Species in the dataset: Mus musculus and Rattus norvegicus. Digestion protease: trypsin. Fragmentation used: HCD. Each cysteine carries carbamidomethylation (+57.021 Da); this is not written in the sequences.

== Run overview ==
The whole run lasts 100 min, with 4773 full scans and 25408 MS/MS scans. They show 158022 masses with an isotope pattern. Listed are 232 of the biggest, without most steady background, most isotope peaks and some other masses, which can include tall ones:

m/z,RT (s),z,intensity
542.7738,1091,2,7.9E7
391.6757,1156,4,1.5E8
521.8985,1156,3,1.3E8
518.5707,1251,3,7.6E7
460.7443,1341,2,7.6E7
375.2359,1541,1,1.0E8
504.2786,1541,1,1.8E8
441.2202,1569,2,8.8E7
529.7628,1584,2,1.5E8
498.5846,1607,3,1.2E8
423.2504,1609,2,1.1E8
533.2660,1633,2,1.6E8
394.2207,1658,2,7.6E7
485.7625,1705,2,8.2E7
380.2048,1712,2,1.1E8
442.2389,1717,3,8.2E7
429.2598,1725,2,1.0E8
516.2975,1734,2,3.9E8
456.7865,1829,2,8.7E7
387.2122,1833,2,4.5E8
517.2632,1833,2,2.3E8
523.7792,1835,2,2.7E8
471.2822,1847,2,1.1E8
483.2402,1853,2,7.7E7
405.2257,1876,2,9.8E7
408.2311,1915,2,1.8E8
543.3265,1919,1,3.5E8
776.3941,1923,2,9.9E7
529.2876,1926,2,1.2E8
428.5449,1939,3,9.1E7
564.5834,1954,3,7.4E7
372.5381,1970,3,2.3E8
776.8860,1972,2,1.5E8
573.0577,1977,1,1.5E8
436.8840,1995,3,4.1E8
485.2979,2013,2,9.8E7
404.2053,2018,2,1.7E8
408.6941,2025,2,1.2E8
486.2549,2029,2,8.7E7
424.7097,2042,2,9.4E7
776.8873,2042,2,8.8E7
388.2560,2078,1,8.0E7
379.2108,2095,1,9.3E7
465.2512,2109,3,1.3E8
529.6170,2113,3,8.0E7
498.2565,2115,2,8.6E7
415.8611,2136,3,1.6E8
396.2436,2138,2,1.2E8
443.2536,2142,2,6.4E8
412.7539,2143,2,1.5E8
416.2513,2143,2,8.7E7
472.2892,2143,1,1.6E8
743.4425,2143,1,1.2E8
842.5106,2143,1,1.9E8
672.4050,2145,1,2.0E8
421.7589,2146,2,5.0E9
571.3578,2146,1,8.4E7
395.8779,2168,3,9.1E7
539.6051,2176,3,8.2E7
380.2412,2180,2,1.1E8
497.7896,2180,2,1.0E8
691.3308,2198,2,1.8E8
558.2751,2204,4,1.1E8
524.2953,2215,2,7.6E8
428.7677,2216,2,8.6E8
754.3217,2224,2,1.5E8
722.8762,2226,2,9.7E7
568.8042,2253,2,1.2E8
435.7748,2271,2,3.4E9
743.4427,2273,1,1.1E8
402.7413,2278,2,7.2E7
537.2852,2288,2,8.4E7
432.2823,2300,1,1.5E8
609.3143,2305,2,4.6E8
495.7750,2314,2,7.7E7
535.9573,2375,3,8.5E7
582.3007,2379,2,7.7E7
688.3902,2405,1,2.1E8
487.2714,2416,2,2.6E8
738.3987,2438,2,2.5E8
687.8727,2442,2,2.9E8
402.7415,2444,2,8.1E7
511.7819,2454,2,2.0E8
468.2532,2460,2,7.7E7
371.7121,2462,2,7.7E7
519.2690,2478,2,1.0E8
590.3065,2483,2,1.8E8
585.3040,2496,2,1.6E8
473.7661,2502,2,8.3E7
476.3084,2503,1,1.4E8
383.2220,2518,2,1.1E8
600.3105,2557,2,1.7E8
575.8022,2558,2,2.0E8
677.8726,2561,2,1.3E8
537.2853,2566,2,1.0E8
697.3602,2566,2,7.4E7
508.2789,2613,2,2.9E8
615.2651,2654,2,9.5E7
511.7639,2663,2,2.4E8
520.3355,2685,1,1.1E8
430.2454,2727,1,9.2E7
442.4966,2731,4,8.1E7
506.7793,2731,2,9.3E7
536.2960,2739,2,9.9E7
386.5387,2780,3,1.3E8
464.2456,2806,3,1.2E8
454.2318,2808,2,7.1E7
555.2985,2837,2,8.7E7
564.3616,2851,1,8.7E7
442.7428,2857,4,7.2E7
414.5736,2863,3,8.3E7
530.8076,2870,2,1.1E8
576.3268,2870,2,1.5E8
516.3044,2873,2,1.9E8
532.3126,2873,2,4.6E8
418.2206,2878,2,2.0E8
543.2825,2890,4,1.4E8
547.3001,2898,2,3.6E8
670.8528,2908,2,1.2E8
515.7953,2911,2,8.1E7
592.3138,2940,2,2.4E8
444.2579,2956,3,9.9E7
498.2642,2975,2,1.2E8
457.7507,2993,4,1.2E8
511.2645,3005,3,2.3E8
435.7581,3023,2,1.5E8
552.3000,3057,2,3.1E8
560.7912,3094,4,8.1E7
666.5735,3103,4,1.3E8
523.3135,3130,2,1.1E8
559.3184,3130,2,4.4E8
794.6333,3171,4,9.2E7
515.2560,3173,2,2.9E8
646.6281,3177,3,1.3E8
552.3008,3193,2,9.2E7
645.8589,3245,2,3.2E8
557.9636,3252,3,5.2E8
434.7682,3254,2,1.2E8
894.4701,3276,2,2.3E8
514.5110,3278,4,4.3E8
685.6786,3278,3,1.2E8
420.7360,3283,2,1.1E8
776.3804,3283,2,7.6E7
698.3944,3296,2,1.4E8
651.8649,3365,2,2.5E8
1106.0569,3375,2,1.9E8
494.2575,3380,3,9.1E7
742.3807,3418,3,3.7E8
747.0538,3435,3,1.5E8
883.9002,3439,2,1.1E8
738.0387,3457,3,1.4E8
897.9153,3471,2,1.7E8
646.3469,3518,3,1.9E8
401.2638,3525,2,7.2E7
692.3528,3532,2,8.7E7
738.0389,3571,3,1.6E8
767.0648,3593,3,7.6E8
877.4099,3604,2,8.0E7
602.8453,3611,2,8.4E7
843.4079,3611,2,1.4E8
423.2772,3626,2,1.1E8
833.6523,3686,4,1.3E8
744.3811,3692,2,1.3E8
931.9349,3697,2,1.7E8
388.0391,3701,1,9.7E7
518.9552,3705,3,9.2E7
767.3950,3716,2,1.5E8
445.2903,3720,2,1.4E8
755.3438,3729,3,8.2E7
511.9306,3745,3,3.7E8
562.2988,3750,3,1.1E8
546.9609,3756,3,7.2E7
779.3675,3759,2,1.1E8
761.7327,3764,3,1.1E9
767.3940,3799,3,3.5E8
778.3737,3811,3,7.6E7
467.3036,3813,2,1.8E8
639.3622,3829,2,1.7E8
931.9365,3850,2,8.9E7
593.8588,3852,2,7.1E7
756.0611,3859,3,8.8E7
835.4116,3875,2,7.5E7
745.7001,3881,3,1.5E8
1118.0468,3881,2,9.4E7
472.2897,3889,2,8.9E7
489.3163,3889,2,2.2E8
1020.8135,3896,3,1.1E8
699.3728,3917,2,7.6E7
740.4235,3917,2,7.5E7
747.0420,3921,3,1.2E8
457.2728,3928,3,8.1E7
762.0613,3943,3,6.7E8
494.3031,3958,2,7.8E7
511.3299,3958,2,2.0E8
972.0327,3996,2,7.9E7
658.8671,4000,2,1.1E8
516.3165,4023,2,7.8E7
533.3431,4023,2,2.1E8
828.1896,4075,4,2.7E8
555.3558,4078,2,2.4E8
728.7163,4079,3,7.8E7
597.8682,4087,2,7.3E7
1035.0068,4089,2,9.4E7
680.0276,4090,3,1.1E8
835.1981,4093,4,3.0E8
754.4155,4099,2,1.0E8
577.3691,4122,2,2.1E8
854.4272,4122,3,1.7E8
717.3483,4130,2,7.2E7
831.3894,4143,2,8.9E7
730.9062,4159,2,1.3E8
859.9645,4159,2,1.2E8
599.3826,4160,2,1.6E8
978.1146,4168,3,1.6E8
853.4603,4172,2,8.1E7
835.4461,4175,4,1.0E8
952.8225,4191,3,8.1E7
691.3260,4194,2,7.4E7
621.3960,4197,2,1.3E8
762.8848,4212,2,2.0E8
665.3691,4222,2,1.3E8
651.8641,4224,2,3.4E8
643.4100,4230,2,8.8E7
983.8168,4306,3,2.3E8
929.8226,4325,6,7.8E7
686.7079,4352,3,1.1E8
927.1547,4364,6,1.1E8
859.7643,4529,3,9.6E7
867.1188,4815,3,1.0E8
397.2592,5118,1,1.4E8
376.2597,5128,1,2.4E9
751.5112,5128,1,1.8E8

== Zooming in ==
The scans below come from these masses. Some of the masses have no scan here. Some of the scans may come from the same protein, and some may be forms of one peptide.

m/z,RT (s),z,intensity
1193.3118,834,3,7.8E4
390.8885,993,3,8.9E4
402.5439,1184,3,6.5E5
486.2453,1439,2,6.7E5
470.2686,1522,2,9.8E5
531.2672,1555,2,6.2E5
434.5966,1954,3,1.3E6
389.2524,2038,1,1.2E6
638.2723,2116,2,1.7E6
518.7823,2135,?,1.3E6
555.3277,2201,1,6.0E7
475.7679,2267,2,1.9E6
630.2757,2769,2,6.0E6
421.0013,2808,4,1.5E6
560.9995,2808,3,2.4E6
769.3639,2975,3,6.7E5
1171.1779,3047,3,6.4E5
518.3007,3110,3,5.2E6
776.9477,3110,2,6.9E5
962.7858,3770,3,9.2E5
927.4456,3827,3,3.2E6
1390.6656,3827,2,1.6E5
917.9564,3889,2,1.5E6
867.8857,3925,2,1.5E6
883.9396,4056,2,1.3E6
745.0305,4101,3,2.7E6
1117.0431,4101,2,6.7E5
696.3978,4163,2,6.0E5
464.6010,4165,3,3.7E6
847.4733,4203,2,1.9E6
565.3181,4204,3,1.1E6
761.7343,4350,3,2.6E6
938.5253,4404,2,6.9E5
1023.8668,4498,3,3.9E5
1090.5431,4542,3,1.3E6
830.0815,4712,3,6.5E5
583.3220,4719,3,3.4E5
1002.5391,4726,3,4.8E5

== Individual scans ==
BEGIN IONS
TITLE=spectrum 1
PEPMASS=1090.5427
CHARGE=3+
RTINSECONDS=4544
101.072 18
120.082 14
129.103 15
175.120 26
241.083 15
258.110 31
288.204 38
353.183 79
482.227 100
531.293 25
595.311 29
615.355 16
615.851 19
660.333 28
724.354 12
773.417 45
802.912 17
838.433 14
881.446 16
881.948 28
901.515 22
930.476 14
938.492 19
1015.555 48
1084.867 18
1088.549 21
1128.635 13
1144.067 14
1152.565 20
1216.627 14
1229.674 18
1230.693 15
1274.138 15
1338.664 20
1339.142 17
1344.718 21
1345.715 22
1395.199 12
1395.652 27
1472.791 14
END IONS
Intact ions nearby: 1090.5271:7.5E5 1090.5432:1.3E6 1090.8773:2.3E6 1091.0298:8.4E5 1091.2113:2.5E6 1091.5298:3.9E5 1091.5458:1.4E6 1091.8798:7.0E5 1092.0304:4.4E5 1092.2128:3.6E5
Ion assignments: 482.23 is b4, 353.18 is b3, 1015.56 is y8, 773.42 is y6, 288.20 is y2, 258.11 is int QE, 595.31 is b5, 660.33 is y5, 881.95 is y15^2+ isotope, 1395.65 is b12, 175.12 is y1, 531.29 is y4, 1345.72 is y11 isotope, 901.52 is y7, 1344.72 is y11, 615.85 is y10^2+ isotope, 1084.87 is p-NH3^3+, 101.07 is imm. Q, 881.45 is y15^2+, 615.36 is y10^2+, 1472.79 is y12, 1128.64 is y9, 724.35 is b6
Peptide: [-17.0265]-QLQELEDKQNADISAMQDTINKLENELR - secure
Source protein: Neurofilament light polypeptide (Nefl, P19527, Rattus norvegicus)

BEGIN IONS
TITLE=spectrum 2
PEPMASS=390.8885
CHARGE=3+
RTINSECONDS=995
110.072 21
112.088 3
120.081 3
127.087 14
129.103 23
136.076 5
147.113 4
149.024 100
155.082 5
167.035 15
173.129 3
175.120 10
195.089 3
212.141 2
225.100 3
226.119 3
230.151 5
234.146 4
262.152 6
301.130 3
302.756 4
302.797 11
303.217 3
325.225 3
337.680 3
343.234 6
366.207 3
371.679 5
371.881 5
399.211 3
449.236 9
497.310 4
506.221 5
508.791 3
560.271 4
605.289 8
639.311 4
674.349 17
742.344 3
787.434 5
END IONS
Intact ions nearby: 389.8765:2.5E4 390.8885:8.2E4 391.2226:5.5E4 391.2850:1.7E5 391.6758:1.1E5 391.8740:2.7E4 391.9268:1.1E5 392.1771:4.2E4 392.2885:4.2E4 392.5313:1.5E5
Ion assignments: 129.10 is y1-H2O, 674.35 is y6, 127.09 is a2, 449.24 is y4, 343.23 is int TKL, 787.43 is y7, 155.08 is b2, 371.88 is y10^3+, 560.27 is y5-NH3, 497.31 is b5, 234.15 is y2, 147.11 is y1, 325.23 is int TKL-H2O, 337.68 is y6^2+, 508.79 is y9^2+
Peptide: GPTKLPQSQSK - secure
Source protein: Serine/threonine-protein kinase PAK 5 (Pak5, Q8C015, Mus musculus)

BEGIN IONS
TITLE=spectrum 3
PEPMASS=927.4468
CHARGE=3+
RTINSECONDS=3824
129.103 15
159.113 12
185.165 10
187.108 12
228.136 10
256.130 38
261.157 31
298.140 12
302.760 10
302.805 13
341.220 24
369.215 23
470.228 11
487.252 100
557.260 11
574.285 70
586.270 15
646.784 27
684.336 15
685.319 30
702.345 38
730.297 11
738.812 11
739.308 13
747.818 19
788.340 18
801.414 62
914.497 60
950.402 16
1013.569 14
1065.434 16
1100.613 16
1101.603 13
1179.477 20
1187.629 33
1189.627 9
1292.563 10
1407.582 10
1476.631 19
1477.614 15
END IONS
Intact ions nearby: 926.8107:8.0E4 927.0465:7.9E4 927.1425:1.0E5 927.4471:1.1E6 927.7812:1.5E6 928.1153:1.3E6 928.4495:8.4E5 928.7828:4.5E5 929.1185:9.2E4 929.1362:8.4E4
Ion assignments: 487.25 is y4, 574.29 is y5, 801.41 is y7, 914.50 is y8, 702.35 is y6, 256.13 is b3, 1187.63 is y11, 261.16 is y2, 685.32 is y6-NH3, 341.22 is a4, 369.22 is b4, 1179.48 is b11, 950.40 is b9, 1065.43 is b10, 586.27 is b6, 684.34 is y6-H2O, 129.10 is y1-H2O, 1013.57 is y9, 187.11 is int SV, 159.11 is int SV-CO, 557.26 is y5-NH3, 470.23 is y4-NH3, 228.14 is a3, 1407.58 is b13, 1292.56 is b12
Peptide: TGPLGCSNYDNLDSVSSVLVQSPENK - secure
Source protein: BMP/retinoic acid-inducible neural-specific protein 2 (Brinp2, Q8K1M8, Rattus norvegicus) (or a close relative)

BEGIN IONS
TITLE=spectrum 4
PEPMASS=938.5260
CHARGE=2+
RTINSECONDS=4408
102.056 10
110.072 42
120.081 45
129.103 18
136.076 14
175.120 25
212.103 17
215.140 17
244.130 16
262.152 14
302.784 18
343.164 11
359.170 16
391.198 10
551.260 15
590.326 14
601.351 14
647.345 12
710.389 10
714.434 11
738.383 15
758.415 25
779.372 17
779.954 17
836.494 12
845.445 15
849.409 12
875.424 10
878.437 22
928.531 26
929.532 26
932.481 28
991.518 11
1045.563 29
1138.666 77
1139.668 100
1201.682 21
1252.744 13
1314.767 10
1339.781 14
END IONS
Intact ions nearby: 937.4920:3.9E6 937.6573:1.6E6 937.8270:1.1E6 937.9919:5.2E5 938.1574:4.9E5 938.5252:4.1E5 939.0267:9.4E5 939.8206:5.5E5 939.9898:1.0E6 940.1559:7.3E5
Ion assignments: 1139.67 is y10 isotope, 1138.67 is y10, 120.08 is imm. F, 1045.56 is b9, 929.53 is p-H2O^2+, 928.53 is y8, 175.12 is y1, 244.13 is b2, 738.38 is b6, 647.35 is y5, 391.20 is b3, 102.06 is imm. E, 710.39 is a6
Peptide: KDFFSLPLPLAPEFVR - probable
Source protein: BMP/retinoic acid-inducible neural-specific protein 2 (Brinp2, Q8K1M8, Rattus norvegicus)

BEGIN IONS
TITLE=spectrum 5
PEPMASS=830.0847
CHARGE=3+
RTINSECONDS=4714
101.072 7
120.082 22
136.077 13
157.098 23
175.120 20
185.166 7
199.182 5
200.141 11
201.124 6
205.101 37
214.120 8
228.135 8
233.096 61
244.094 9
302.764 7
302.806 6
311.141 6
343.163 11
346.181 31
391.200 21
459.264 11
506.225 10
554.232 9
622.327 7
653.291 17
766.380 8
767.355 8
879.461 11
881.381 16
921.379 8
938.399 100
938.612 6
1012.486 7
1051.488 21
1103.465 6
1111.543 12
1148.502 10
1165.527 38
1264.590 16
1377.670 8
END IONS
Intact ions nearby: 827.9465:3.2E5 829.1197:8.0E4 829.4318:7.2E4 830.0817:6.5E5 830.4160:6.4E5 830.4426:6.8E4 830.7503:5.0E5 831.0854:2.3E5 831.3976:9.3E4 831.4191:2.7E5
Ion assignments: 938.40 is y8, 233.10 is b2, 1165.53 is y10, 205.10 is a2, 346.18 is b3, 120.08 is imm. F, 391.20 is y3, 1051.49 is y9, 175.12 is y1, 653.29 is y5, 1264.59 is y11, 881.38 is y7, 136.08 is imm. Y, 1111.54 is b9, 200.14 is int QV-CO, 343.16 is int DQV, 459.26 is b4, 1148.50 is y10-NH3, 506.23 is y4, 244.09 is int DQ, 1377.67 is y12, 921.38 is y8-NH3, 214.12 is int VN, 228.14 is int QV, 622.33 is b5, 1012.49 is b8, 101.07 is imm. Q, 311.14 is int YF
Peptide: TMIIYFDQVLVNIGNNFDSER - secure
Source protein: Cerebellin-1 (Cbln1, Q9R171, Mus musculus)

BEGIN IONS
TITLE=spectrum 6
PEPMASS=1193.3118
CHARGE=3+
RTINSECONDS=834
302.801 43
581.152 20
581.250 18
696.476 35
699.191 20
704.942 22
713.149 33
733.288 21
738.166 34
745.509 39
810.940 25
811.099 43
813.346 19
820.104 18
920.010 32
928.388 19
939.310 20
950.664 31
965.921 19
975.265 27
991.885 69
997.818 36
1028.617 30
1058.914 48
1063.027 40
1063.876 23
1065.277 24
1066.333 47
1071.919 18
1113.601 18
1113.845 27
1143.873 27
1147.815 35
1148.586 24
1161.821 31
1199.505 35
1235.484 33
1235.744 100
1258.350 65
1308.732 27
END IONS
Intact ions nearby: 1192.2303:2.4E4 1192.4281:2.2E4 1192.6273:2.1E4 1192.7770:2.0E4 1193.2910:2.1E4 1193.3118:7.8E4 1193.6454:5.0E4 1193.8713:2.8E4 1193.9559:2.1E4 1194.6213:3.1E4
Ion assignments: no assignments
Peptide: no confident match

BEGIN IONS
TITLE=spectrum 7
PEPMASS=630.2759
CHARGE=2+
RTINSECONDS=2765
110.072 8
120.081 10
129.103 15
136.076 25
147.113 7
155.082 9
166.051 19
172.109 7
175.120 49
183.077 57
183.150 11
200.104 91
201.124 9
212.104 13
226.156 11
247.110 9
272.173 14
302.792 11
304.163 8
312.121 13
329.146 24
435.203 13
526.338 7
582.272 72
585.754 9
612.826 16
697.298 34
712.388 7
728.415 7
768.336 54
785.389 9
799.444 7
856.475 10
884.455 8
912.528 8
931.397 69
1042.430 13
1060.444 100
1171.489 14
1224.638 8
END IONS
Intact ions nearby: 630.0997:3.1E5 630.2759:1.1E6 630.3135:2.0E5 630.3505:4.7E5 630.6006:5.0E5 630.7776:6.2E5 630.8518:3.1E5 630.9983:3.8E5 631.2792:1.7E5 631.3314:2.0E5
Ion assignments: 1060.44 is y8, 200.10 is b2, 582.27 is y4, 931.40 is y7, 183.08 is b2-NH3, 768.34 is y6, 175.12 is y1, 697.30 is y5, 136.08 is imm. Y, 329.15 is b3, 1042.43 is y8-H2O, 312.12 is b3-NH3, 435.20 is y3, 120.08 is imm. F, 585.75 is y9-H2O^2+, 304.16 is y2, 172.11 is a2
Peptide: AQEYADFMER - secure
Source protein: BMP/retinoic acid-inducible neural-specific protein 2 (Brinp2, Q8K1M8, Rattus norvegicus)

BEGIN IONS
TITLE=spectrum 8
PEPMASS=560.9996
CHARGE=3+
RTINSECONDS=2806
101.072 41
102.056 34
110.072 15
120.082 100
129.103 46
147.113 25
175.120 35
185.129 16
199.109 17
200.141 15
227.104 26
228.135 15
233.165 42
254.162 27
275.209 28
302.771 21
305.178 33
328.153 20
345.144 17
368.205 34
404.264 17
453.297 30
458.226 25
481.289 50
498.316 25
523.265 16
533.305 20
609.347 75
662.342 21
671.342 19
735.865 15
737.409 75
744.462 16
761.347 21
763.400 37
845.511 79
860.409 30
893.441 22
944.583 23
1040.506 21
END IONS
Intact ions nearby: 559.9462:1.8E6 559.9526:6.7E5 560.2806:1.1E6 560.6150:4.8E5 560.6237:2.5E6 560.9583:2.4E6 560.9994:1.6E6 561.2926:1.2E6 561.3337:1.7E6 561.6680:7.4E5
Ion assignments: 845.51 is y7, 737.41 is b6, 609.35 is b5, 481.29 is b4, 129.10 is y1-H2O, 101.07 is imm. Q, 368.21 is b3, 102.06 is imm. E, 305.18 is b5^2+, 453.30 is a4, 275.21 is y2, 254.16 is b2, 147.11 is y1, 458.23 is int QVTE, 944.58 is y8, 345.14 is int TEN, 744.46 is y6
Peptide: RPNLQQVTENLIKK - secure
Source protein: BMP/retinoic acid-inducible neural-specific protein 2 (Brinp2, Q8K1M8, Rattus norvegicus)

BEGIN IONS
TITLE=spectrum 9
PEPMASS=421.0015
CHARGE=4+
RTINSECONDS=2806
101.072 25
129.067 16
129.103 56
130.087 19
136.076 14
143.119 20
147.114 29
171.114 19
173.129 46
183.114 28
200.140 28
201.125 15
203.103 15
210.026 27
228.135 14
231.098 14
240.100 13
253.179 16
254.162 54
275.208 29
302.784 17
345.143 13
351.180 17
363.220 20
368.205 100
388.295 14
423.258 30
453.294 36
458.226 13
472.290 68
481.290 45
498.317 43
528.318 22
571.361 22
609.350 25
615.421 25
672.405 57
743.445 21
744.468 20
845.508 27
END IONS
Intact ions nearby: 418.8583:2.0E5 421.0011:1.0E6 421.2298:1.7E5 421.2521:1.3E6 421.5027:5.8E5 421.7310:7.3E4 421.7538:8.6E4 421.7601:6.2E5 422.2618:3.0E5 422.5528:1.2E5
Same neutral mass as scan 8, in a different charge state and at about the same time. Recurring here: scan 8's b2, b3, b4, b5, y1, y2, y6 and y7.
Ion assignments: 368.21 is b3, 129.10 is y1-H2O, 254.16 is b2, 173.13 is int VT-CO, 481.29 is b4, 453.29 is a4, 423.26 is y7^2+, 147.11 is y1, 275.21 is y2, 183.11 is int VT-H2O, 200.14 is int NL-CO, 845.51 is y7, 609.35 is b5, 101.07 is imm. Q, 615.42 is y5, 744.47 is y6, 130.09 is y1-NH3, 351.18 is b3-NH3, 201.13 is int VT, 203.10 is int TE-CO, 231.10 is int TE, 388.30 is y3, 228.14 is int NL, 345.14 is int TEN, 458.23 is int QVTE
Peptide: RPNLQQVTENLIKK - secure
Source protein: BMP/retinoic acid-inducible neural-specific protein 2 (Brinp2, Q8K1M8, Rattus norvegicus)

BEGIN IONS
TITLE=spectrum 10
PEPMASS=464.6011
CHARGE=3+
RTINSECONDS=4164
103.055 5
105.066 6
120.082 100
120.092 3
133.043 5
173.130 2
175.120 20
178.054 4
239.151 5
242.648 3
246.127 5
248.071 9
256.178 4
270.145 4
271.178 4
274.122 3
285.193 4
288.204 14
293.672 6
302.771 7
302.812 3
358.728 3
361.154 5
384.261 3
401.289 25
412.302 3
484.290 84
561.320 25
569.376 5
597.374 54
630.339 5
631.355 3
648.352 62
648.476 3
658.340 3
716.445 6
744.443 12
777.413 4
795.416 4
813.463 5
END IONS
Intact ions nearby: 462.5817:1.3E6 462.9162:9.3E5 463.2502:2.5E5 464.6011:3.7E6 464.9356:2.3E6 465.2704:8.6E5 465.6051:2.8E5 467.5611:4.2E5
Ion assignments: 120.08 is imm. F, 484.29 is b4, 648.35 is y5, 597.37 is b5, 561.32 is y4, 401.29 is y3, 175.12 is y1, 288.20 is y2, 744.44 is b6, 248.07 is int SC, 716.45 is a6, 239.15 is b2-NH3, 361.15 is int SCL, 630.34 is y5-H2O, 813.46 is b7-H2O, 246.13 is int CL-CO, 569.38 is a5, 133.04 is imm. C(cam), 271.18 is y2-NH3, 256.18 is b2, 795.42 is y6, 777.41 is y6-H2O, 242.65 is b4^2+, 274.12 is int CL, 384.26 is y3-NH3
Peptide: VRLDLFSCLLR - secure
Source protein: BMP/retinoic acid-inducible neural-specific protein 2 (Brinp2, Q8K1M8, Rattus norvegicus)

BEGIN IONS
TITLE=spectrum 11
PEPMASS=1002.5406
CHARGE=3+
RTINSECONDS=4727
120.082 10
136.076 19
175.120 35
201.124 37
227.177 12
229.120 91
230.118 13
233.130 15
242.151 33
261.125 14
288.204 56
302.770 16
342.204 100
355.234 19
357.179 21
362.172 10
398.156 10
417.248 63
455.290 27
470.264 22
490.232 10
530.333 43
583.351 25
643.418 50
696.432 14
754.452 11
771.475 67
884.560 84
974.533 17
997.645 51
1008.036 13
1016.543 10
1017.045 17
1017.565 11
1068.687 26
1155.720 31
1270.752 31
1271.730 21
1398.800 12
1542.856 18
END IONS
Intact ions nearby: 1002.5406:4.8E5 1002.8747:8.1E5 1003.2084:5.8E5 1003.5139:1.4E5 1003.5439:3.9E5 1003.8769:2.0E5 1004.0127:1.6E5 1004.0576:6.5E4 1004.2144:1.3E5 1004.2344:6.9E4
Ion assignments: 342.20 is b3, 229.12 is b2, 884.56 is y7, 771.48 is y6, 417.25 is y3, 288.20 is y2, 997.65 is y8, 643.42 is y5, 530.33 is y4, 201.12 is a2, 175.12 is y1, 242.15 is int LQ, 1270.75 is y11, 1155.72 is y10, 455.29 is b4, 1068.69 is y9, 583.35 is b5, 470.26 is int LQLD, 357.18 is int QLD, 136.08 is imm. Y, 355.23 is int ILQ, 1542.86 is y14, 1017.05 is y18^2+ isotope, 974.53 is b8, 233.13 is int YP-CO, 696.43 is b6, 261.13 is int YP, 1008.04 is y18-NH3^2+, 227.18 is int LI, 1398.80 is y12, 754.45 is y6-NH3, 1016.54 is y18^2+, 490.23 is int PYTQ, 362.17 is int PYT
Peptide: DLILQLDYPYTQGSQDSALLQLIELR - favoured; else DLILQLDYPYTQGSQDSALLQLLEIR - outside chance
I/L variants: identical fragment masses.
Source protein: BMP/retinoic acid-inducible neural-specific protein 2 (Brinp2, Q8K1M8, Rattus norvegicus) (or a close relative)

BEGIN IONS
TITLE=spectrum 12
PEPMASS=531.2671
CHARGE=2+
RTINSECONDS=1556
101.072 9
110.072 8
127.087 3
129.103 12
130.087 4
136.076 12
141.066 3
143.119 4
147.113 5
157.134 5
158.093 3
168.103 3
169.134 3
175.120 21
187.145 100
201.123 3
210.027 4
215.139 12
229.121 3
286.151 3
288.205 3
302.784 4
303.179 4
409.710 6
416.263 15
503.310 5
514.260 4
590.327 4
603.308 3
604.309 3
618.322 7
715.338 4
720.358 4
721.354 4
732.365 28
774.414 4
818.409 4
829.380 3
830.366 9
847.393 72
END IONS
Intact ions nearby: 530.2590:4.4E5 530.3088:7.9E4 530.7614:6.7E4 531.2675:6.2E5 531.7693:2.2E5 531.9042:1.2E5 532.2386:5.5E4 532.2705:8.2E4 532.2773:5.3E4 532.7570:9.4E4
Ion assignments: 187.15 is a2, 847.39 is y7, 732.37 is y6, 175.12 is y1, 416.26 is y3, 215.14 is b2, 830.37 is y7-NH3, 101.07 is imm. Q, 618.32 is y5, 514.26 is y4-NH3, 715.34 is y6-NH3, 303.18 is y2, 286.15 is y2-NH3, 158.09 is y1-NH3, 829.38 is y7-H2O
Peptide: TLDNSDLQR - secure
Source protein: ArfGAP with GTPase domain, ankyrin repeat and PH domain 1 (Agap1, A0A8I6AWZ3, Rattus norvegicus)

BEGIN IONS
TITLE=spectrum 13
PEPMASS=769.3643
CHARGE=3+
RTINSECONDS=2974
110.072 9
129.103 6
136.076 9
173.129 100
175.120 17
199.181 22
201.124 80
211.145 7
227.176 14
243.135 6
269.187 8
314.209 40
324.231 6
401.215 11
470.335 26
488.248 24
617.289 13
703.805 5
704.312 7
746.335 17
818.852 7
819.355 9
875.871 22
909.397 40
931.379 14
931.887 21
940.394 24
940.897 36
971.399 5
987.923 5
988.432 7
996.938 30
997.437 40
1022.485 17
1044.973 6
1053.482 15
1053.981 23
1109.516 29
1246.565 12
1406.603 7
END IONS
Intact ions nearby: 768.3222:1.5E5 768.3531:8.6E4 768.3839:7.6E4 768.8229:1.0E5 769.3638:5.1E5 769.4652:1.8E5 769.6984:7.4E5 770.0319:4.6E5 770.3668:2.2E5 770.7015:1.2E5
Ion assignments: 173.13 is a2, 201.12 is b2, 314.21 is b3, 909.40 is y7, 997.44 is y16^2+ isotope, 940.90 is y15^2+ isotope, 996.94 is y16^2+, 1109.52 is y9, 940.39 is y15^2+, 488.25 is y4, 1053.98 is y17^2+ isotope, 875.87 is y14^2+, 199.18 is int LL-CO, 931.89 is y15-NH3^2+, 1022.49 is y8, 175.12 is y1, 746.34 is y6, 1053.48 is y17^2+, 227.18 is int LL, 617.29 is y5, 1246.57 is y10, 401.22 is y3, 819.36 is y13^2+ isotope, 110.07 is imm. H, 136.08 is imm. Y, 704.31 is y11^2+ isotope, 1406.60 is y11, 988.43 is y16-NH3^2+, 818.85 is y13^2+, 243.14 is int LE, 1044.97 is y17-NH3^2+, 987.92 is y16-H2O^2+, 703.81 is y11^2+
Peptide: SLLLENTECHSIYEESPER - secure
Source protein: WD repeat domain 47 (Wdr47, G3V9M3, Rattus norvegicus)

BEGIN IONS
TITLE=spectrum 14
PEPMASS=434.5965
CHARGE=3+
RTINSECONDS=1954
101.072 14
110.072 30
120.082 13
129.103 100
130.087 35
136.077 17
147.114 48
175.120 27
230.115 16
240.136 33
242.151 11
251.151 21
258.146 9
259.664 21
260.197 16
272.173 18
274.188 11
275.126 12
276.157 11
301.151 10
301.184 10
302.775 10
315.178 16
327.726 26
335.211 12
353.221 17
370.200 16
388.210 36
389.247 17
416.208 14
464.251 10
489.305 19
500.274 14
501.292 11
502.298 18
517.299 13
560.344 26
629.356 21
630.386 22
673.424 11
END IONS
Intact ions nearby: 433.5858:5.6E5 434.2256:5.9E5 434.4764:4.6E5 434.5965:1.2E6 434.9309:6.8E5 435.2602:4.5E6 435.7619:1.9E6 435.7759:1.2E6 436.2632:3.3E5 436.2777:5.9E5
Ion assignments: 129.10 is y1-H2O, 147.11 is y1, 388.21 is b3, 130.09 is y1-NH3, 110.07 is imm. H, 560.34 is y6, 629.36 is b5, 251.15 is b2, 489.31 is y5, 370.20 is b3-H2O, 230.12 is int ATG, 315.18 is b5^2+, 260.20 is y2, 101.07 is imm. Q, 501.29 is b4, 242.15 is int GAI, 673.42 is y7, 301.15 is int ATGA
Peptide: LHHIQIATGAIK - secure
Source protein: BMP/retinoic acid-inducible neural-specific protein 2 (Brinp2, Q8K1M8, Rattus norvegicus)

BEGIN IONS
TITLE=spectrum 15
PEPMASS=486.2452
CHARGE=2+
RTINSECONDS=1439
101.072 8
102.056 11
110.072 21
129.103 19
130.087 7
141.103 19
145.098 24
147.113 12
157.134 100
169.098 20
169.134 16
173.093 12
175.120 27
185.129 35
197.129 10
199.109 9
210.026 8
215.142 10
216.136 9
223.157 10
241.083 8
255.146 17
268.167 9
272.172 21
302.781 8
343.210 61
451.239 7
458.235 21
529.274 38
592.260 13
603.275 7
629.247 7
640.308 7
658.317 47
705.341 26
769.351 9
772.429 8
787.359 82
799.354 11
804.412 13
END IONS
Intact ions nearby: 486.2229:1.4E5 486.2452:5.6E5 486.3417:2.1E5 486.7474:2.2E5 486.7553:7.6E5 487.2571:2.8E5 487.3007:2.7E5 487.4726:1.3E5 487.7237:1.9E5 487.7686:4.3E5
Ion assignments: 157.13 is a2, 787.36 is y7, 343.21 is y3, 658.32 is y6, 529.27 is y5, 185.13 is b2, 175.12 is y1, 458.24 is y4, 272.17 is y2, 169.10 is int AP, 141.10 is int AP-CO, 255.15 is y2-NH3, 102.06 is imm. E, 769.35 is y7-H2O, 640.31 is y6-H2O
Peptide: ALEEADAPR - secure
Source protein: Cadherin-related neuronal receptor 6 (Pcdha6, Q767I6, Rattus norvegicus)

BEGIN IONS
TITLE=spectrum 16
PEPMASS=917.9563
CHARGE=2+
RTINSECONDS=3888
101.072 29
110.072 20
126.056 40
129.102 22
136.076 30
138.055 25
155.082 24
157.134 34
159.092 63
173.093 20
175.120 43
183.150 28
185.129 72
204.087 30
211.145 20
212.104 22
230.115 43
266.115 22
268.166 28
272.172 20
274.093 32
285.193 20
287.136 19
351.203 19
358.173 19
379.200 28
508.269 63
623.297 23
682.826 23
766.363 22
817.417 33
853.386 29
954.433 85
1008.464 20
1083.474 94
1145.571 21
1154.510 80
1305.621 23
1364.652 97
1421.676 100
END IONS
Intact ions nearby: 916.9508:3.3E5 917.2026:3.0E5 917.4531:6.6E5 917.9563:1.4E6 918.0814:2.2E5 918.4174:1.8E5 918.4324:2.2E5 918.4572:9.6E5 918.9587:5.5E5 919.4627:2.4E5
Ion assignments: no assignments
Peptide: not identified

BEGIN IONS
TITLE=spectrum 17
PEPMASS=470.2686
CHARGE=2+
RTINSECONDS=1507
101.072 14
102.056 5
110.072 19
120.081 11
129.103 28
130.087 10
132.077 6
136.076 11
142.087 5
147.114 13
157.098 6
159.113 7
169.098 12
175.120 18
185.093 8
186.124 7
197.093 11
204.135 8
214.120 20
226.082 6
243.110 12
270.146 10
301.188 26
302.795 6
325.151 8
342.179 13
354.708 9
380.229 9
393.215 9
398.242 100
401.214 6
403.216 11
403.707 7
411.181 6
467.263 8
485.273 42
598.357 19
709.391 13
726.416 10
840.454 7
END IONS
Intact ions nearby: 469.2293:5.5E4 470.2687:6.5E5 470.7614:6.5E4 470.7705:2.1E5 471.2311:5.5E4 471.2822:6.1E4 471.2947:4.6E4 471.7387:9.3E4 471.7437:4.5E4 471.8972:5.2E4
Ion assignments: 398.24 is y4, 485.27 is y5, 129.10 is y1-H2O, 301.19 is y3, 214.12 is b2, 598.36 is y6, 101.07 is imm. Q, 709.39 is y7-NH3, 342.18 is b3, 147.11 is y1, 243.11 is int NQ, 197.09 is b2-NH3, 130.09 is y1-NH3, 726.42 is y7, 380.23 is y4-H2O, 354.71 is y7-H2O^2+, 325.15 is b3-NH3, 467.26 is y5-H2O, 204.14 is y2, 185.09 is int SP, 840.45 is y8, 186.12 is a2, 157.10 is int SP-CO
Peptide: VNQLSPPGK - secure
Source protein: BMP/retinoic acid-inducible neural-specific protein 2 (Brinp2, Q8K1M8, Rattus norvegicus)

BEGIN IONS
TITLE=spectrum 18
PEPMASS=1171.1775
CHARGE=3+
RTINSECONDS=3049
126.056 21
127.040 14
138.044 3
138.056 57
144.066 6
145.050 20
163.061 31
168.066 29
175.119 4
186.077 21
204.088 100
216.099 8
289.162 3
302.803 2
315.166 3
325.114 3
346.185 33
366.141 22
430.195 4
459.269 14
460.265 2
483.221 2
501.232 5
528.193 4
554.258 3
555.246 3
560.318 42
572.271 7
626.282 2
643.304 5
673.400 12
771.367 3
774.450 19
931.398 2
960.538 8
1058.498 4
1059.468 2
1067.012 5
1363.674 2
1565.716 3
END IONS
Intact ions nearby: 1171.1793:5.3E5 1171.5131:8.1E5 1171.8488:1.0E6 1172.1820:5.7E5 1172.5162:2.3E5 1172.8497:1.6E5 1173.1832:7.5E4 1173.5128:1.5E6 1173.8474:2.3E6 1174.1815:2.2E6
Ion assignments: no assignments
Peptide: unidentified

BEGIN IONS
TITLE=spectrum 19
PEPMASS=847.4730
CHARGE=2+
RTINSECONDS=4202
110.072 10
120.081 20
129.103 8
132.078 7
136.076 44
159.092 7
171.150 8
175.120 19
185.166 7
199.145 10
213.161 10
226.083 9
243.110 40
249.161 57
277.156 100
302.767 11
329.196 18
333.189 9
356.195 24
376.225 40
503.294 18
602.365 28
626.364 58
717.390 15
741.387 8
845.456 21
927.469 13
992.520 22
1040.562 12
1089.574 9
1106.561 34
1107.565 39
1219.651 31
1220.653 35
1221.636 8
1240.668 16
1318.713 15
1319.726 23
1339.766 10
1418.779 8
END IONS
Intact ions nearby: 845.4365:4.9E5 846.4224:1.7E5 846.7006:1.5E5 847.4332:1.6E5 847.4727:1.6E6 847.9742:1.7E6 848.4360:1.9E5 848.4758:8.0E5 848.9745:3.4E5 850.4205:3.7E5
Ion assignments: 277.16 is b2, 249.16 is a2, 136.08 is imm. Y, 376.23 is b3, 1107.57 is y10 isotope, 1220.65 is y11 isotope, 1106.56 is y10, 1219.65 is y11, 602.37 is y6, 1319.73 is y12 isotope, 992.52 is y9, 845.46 is y8, 120.08 is imm. F, 175.12 is y1, 503.29 is y5, 1318.71 is y12, 717.39 is y7, 213.16 is int LV, 199.15 is int VV, 333.19 is y3, 171.15 is int VV-CO, 185.17 is int LV-CO
Peptide: YLVVLNFQDVGLSAR - secure
Source protein: Amino acid transporter heavy chain SLC3A2 (Slc3a2, Q794F9, Rattus norvegicus)

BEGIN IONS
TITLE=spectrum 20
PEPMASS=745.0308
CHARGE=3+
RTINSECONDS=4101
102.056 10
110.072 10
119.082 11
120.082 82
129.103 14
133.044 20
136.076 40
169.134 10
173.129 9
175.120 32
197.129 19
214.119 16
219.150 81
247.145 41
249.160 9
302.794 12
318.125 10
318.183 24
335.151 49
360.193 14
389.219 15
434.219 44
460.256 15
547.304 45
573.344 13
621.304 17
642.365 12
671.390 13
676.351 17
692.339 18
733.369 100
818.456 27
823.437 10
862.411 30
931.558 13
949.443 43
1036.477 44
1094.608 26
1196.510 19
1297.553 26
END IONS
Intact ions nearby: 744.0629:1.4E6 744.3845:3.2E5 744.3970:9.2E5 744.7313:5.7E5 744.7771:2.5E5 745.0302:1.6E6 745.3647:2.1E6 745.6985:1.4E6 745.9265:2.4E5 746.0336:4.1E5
Ion assignments: 733.37 is y6, 120.08 is imm. F, 219.15 is a2, 335.15 is y2, 547.30 is y4, 1036.48 is y9, 434.22 is y3, 949.44 is y8, 247.15 is b2, 136.08 is imm. Y, 175.12 is y1, 862.41 is y7, 1297.55 is y11, 318.18 is b3, 133.04 is imm. C(cam), 1196.51 is y10, 676.35 is y5, 214.12 is int AAA, 389.22 is b4, 460.26 is b5, 573.34 is b6, 642.37 is b7-H2O, 102.06 is imm. E, 318.13 is y2-NH3, 823.44 is b8
Peptide: FVAAALSYITCSSEGELVCR - secure
Source protein: BMP/retinoic acid-inducible neural-specific protein 2 (Brinp2, Q8K1M8, Rattus norvegicus)

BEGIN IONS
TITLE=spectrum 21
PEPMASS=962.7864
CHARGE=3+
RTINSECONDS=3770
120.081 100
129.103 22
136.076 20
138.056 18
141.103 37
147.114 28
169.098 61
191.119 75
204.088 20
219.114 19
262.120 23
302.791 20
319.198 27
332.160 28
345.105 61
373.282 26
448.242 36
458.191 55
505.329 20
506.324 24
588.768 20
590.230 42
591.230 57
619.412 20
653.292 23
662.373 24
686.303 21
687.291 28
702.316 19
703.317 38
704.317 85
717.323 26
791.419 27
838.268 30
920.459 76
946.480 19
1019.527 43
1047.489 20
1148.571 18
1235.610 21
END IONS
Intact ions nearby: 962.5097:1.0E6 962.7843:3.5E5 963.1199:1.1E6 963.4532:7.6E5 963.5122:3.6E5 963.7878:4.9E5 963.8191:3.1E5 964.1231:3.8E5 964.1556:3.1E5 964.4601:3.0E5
Ion assignments: 120.08 is imm. F, 920.46 is y8, 191.12 is a2, 1019.53 is y9, 448.24 is y4, 332.16 is int PAY, 147.11 is y1, 791.42 is y7, 319.20 is y3, 662.37 is y6, 129.10 is y1-H2O, 1235.61 is y11, 136.08 is imm. Y, 219.11 is b2, 1148.57 is y10
Peptide: AFPAYYTSHVQEEQSEVEETIEATK - probable
Source protein: Neurofilament light polypeptide (Nefl, P19527, Rattus norvegicus)

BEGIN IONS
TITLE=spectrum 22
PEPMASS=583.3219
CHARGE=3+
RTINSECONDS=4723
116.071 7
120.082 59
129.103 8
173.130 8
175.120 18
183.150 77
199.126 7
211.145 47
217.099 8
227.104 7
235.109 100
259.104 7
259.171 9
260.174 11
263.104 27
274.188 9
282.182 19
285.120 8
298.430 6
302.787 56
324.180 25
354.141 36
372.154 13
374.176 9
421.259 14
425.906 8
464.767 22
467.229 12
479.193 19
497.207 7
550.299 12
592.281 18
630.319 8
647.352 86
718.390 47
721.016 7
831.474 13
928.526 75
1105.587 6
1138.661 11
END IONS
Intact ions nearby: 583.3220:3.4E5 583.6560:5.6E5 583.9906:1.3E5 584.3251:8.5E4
Compared with scan 4, this peptide measures about 128.09 Da lighter. Recurring here: scan 4's y1, y5, y8 and y10. Moved by the same mass: that scan's b3 to 263.10 (b2 here).
Ion assignments: 235.11 is a2, 647.35 is y5, 183.15 is int LP-CO, 928.53 is y8, 120.08 is imm. F, 211.15 is int LP, 718.39 is y6, 263.10 is b2, 324.18 is y5^2+, 464.77 is y8^2+, 479.19 is b4-H2O, 282.18 is int PLA, 592.28 is b5-H2O, 175.12 is y1, 421.26 is y3, 831.47 is y7, 550.30 is y4, 1138.66 is y10, 274.19 is y2, 227.10 is int PE, 497.21 is b4
Peptide: DFFSLPLPLAPEFVR - secure
Source protein: BMP/retinoic acid-inducible neural-specific protein 2 (Brinp2, Q8K1M8, Rattus norvegicus)

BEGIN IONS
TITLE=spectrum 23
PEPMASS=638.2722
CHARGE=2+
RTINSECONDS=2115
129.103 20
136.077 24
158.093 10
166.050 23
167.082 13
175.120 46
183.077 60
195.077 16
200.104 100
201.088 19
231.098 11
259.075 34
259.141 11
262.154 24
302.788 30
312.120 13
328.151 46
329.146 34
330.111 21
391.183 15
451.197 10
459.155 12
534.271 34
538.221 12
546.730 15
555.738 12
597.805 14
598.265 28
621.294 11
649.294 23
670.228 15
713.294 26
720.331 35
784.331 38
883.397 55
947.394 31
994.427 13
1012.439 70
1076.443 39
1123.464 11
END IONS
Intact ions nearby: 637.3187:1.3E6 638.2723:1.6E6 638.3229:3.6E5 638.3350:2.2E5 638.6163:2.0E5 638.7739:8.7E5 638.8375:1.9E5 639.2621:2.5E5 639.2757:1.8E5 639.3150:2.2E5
Compared with scan 7, the neutral mass is about 15.99 Da heavier. The peaks in common include that scan's b2, b3 and y1. Moved by the same mass: scan 7's y3 to 451.20, y4 to 598.27, y5 to 713.29, y6 to 784.33, y7 to 947.39.
Ion assignments: 200.10 is b2, 1012.44 is y8-CH4SO, 183.08 is b2-NH3, 883.40 is y7-CH4SO, 175.12 is y1, 1076.44 is y8, 784.33 is y6, 720.33 is y6-CH4SO, 534.27 is y4-CH4SO, 329.15 is b3, 947.39 is y7, 598.27 is y4, 713.29 is y5, 136.08 is imm. Y, 649.29 is y5-CH4SO, 312.12 is b3-NH3, 158.09 is y1-NH3, 451.20 is y3
Peptide: AQEYADFM[+15.9949]ER - secure
Source protein: BMP/retinoic acid-inducible neural-specific protein 2 (Brinp2, Q8K1M8, Rattus norvegicus)

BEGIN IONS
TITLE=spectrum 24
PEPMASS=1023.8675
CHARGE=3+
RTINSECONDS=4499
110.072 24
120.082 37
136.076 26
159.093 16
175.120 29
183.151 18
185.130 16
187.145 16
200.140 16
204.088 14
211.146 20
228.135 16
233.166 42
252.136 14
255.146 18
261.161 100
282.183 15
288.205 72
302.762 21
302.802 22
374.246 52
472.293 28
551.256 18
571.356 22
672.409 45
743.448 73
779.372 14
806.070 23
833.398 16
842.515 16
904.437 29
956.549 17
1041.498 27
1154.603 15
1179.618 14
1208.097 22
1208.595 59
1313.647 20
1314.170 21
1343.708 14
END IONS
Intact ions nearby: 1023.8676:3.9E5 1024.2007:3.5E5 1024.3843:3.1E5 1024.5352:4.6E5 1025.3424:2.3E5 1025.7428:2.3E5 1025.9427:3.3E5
Ion assignments: 261.16 is b2, 288.21 is y2, 1208.60 is y21^2+ isotope, 374.25 is b3, 233.17 is a2, 120.08 is imm. F, 175.12 is y1, 904.44 is y8, 1041.50 is y9, 110.07 is imm. H, 1208.10 is y21^2+, 211.15 is int PL, 183.15 is int PL-CO, 833.40 is y7, 185.13 is int LA, 1154.60 is y10, 282.18 is int LAP
Peptide: LFLAPLPCTEFSLGQQLLHATAEEDLR - probable
Source protein: ArfGAP with GTPase domain, ankyrin repeat and PH domain 1 (Agap1, A0A8I6AWZ3, Rattus norvegicus)

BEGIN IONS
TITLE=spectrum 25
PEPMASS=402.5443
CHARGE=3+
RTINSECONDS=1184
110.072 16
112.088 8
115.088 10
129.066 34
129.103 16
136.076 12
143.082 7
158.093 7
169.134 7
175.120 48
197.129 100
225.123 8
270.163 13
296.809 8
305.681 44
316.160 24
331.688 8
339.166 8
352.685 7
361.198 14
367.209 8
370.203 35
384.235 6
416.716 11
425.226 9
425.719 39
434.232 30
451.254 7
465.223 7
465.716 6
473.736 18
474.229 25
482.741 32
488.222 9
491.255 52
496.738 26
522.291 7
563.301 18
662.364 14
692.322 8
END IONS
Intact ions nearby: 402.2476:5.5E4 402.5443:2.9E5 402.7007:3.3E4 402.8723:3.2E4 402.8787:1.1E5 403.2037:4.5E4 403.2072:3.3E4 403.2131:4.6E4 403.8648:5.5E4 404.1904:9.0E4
Ion assignments: 197.13 is a2, 491.26 is y8^2+, 175.12 is y1, 305.68 is y5^2+, 425.72 is y7-NH3^2+, 370.20 is y6^2+, 482.74 is y8-NH3^2+, 434.23 is y7^2+, 110.07 is imm. H, 361.20 is y6-H2O^2+, 270.16 is y4^2+, 115.09 is int AA-CO, 425.23 is y7-H2O^2+, 225.12 is b2, 339.17 is b3, 112.09 is imm. R-NH3, 143.08 is int AA, 451.25 is y3-NH3, 522.29 is y4-NH3, 158.09 is y1-NH3
Peptide: [-17.0265]-QINQEAAHRR - secure
Source protein: E3 ubiquitin-protein ligase NEDD4-like (Nedd4l, Q8CFI0, Mus musculus)

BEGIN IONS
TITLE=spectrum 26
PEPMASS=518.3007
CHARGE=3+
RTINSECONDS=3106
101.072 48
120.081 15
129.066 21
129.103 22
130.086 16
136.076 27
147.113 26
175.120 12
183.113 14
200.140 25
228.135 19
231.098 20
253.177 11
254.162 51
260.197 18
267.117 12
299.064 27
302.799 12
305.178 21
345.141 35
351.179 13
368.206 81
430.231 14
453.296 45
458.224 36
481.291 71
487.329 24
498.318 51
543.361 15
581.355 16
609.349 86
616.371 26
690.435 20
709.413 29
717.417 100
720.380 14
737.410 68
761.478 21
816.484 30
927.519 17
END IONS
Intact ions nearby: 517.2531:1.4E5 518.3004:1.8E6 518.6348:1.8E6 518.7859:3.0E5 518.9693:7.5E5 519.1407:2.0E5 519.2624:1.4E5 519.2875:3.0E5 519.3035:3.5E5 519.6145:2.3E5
Relative to scan 9, this peptide measures about 128.10 Da lighter. The peaks in common include scan 9's b2, b3, b4, b5 and y1. Shifted by that mass: that scan's y3 to 260.20 (y2 here), y5 to 487.33 (y4 here), y6 to 616.37 (y5 here), y7 to 717.42 (y6 here).
Ion assignments: 717.42 is y6, 609.35 is b5, 368.21 is b3, 481.29 is b4, 737.41 is b6, 254.16 is b2, 101.07 is imm. Q, 453.30 is a4, 458.22 is int QVTE, 345.14 is int TEN, 816.48 is y7, 709.41 is a6, 147.11 is y1, 616.37 is y5, 200.14 is int NL-CO, 487.33 is y4, 129.10 is y1-H2O, 305.18 is b5^2+, 231.10 is int TE, 228.14 is int NL, 260.20 is y2, 927.52 is y8-NH3, 130.09 is y1-NH3, 581.36 is a5, 720.38 is b6-NH3, 351.18 is b3-NH3
Peptide: RPNLQQVTENLIK - secure
Source protein: BMP/retinoic acid-inducible neural-specific protein 2 (Brinp2, Q8K1M8, Rattus norvegicus)

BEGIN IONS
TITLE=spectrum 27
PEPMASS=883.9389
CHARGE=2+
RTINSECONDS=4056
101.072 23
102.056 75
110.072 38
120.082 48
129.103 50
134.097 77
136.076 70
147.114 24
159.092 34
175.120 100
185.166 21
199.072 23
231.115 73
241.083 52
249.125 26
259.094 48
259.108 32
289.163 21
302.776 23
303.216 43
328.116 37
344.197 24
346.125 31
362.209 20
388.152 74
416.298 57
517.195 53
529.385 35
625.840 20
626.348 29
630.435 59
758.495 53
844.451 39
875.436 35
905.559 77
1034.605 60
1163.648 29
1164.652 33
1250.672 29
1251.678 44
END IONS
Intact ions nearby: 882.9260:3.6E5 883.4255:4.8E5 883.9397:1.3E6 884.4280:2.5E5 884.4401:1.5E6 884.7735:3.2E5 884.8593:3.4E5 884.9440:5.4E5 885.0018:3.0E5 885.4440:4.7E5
Ion assignments: 175.12 is y1, 905.56 is y7, 102.06 is imm. E, 388.15 is b3, 231.12 is a2, 1034.61 is y8, 630.44 is y5, 416.30 is y3, 517.20 is b4, 758.50 is y6, 241.08 is int EE-H2O, 120.08 is imm. F, 259.09 is int EE, 1251.68 is y10 isotope, 303.22 is y2, 328.12 is int EES-H2O, 529.39 is y4, 1164.65 is y9 isotope, 259.11 is b2, 346.13 is int EES, 1250.67 is y10, 1163.65 is y9, 101.07 is imm. Q, 625.84 is y10^2+
Peptide: [-17.0265]-QFEESEEFQTLLKR - secure
Source protein: BMP/retinoic acid-inducible neural-specific protein 2 (Brinp2, Q8K1M8, Rattus norvegicus)

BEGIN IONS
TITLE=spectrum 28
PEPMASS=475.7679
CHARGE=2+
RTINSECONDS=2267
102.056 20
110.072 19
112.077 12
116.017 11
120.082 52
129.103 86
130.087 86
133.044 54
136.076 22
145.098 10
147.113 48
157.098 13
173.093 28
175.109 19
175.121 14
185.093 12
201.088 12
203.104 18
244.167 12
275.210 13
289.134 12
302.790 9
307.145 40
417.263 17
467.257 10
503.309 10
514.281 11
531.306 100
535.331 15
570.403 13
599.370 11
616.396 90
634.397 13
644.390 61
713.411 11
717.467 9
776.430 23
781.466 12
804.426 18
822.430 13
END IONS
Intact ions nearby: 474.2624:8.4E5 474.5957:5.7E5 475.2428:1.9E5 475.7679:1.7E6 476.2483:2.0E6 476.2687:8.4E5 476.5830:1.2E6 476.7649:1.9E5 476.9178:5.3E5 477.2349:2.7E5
Ion assignments: 531.31 is b4, 616.40 is a5, 129.10 is y1-H2O, 130.09 is y1-NH3, 644.39 is b5, 133.04 is imm. C(cam), 120.08 is imm. F, 147.11 is y1, 307.15 is y2, 776.43 is a6, 804.43 is b6, 417.26 is b3, 289.13 is y2-H2O, 514.28 is b4-NH3, 503.31 is a4, 467.26 is p-NH3^2+
Peptide: RLFNLCK - probable
Source protein: BMP/retinoic acid-inducible neural-specific protein 2 (Brinp2, Q8K1M8, Rattus norvegicus)

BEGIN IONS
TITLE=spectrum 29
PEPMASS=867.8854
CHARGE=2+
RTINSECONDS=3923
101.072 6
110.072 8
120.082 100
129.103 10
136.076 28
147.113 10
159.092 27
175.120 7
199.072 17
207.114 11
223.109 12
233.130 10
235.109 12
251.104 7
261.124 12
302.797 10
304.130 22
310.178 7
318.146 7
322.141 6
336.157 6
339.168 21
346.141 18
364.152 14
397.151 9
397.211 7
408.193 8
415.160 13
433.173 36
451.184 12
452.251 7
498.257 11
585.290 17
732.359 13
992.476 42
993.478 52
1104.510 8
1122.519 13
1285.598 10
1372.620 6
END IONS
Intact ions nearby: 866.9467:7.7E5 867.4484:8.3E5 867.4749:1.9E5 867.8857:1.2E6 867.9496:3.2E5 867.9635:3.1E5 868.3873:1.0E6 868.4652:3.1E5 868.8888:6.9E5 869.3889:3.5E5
Ion assignments: 120.08 is imm. F, 993.48 is y8 isotope, 992.48 is y8, 433.17 is b4-H2O, 136.08 is imm. Y, 304.13 is int SFS-H2O, 346.14 is b3-H2O, 199.07 is b2-H2O, 585.29 is y5, 364.15 is b3, 732.36 is y6, 223.11 is int SY-CO, 261.12 is int PY, 235.11 is int SF, 451.18 is b4, 207.11 is int SF-CO, 498.26 is y4, 147.11 is y1, 233.13 is int PY-CO, 129.10 is y1-H2O, 408.19 is int PYF, 397.21 is y3, 251.10 is int SY, 310.18 is y2, 322.14 is int SFS, 336.16 is a3
Peptide: [+42.0106]-SSFSYEPYFSTSYK - secure
Source protein: Neurofilament light polypeptide (Nefl, P19527, Rattus norvegicus)

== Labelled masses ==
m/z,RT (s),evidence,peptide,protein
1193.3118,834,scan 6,not assigned,-
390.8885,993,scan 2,GPTKLPQSQSK,Pak5
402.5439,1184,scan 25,[-17.0265]-QINQEAAHRR,Nedd4l
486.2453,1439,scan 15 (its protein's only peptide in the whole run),ALEEADAPR,Pcdha6 (rests on one peptide)
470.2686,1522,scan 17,VNQLSPPGK,Brinp2
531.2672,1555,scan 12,TLDNSDLQR,Agap1
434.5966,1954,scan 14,LHHIQIATGAIK,Brinp2
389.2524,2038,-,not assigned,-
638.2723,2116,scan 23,AQEYADFM[+15.9949]ER,Brinp2
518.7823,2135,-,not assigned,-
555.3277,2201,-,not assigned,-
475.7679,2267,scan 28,RLFNLCK,Brinp2
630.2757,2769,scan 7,AQEYADFMER,Brinp2
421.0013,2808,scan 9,RPNLQQVTENLIKK,Brinp2
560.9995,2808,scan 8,RPNLQQVTENLIKK,Brinp2
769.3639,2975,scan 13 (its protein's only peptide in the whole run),SLLLENTECHSIYEESPER,Wdr47 (rests on one peptide)
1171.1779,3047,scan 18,not assigned,-
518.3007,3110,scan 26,RPNLQQVTENLIK,Brinp2
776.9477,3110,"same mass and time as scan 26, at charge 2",RPNLQQVTENLIK,Brinp2
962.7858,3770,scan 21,AFPAYYTSHVQEEQSEVEETIEATK,Nefl
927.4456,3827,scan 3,TGPLGCSNYDNLDSVSSVLVQSPENK,Brinp2 (or a close relative)
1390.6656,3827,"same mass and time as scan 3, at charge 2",TGPLGCSNYDNLDSVSSVLVQSPENK,Brinp2 (or a close relative)
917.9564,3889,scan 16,not assigned,-
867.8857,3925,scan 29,[+42.0106]-SSFSYEPYFSTSYK,Nefl
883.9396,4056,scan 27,[-17.0265]-QFEESEEFQTLLKR,Brinp2
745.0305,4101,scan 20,FVAAALSYITCSSEGELVCR,Brinp2
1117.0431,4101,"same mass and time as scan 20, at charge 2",FVAAALSYITCSSEGELVCR,Brinp2
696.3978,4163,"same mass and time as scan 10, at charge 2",VRLDLFSCLLR,Brinp2
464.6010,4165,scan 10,VRLDLFSCLLR,Brinp2
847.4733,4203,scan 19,YLVVLNFQDVGLSAR,Slc3a2
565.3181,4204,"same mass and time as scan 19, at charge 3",YLVVLNFQDVGLSAR,Slc3a2
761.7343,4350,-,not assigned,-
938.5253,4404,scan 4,KDFFSLPLPLAPEFVR,Brinp2
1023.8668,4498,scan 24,LFLAPLPCTEFSLGQQLLHATAEEDLR,Agap1
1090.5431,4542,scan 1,[-17.0265]-QLQELEDKQNADISAMQDTINKLENELR,Nefl
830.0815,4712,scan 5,TMIIYFDQVLVNIGNNFDSER,Cbln1
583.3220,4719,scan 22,DFFSLPLPLAPEFVR,Brinp2
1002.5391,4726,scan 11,DLILQLDYPYTQGSQDSALLQLIELR (I or L uncertain),Brinp2 (or a close relative)

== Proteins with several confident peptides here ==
- Scans 1, 21 and 29: 3 peptides of Neurofilament light polypeptide (Nefl, P19527, Rattus norvegicus). These scans cover residues 2-15, 333-360 and 439-463 of its 542 residues.
- Scans 3, 4, 7, 8, 9, 10, 11, 14, 17, 20, 22, 23, 26, 27 and 28: 13 peptides of BMP/retinoic acid-inducible neural-specific protein 2 (Brinp2, Q8K1M8, Rattus norvegicus). These scans cover residues 68-77, 105-120, 128-141, 212-223, 229-254, 272-291, 333-346, 392-398, 699-724 and 727-746 of its 783 residues. 2 of the peptides could also come from a close relative.
- Scans 12 and 24: 2 peptides of ArfGAP with GTPase domain, ankyrin repeat and PH domain 1 (Agap1, A0A8I6AWZ3, Rattus norvegicus). These scans cover residues 465-473 and 1213-1239 of its 1350 residues.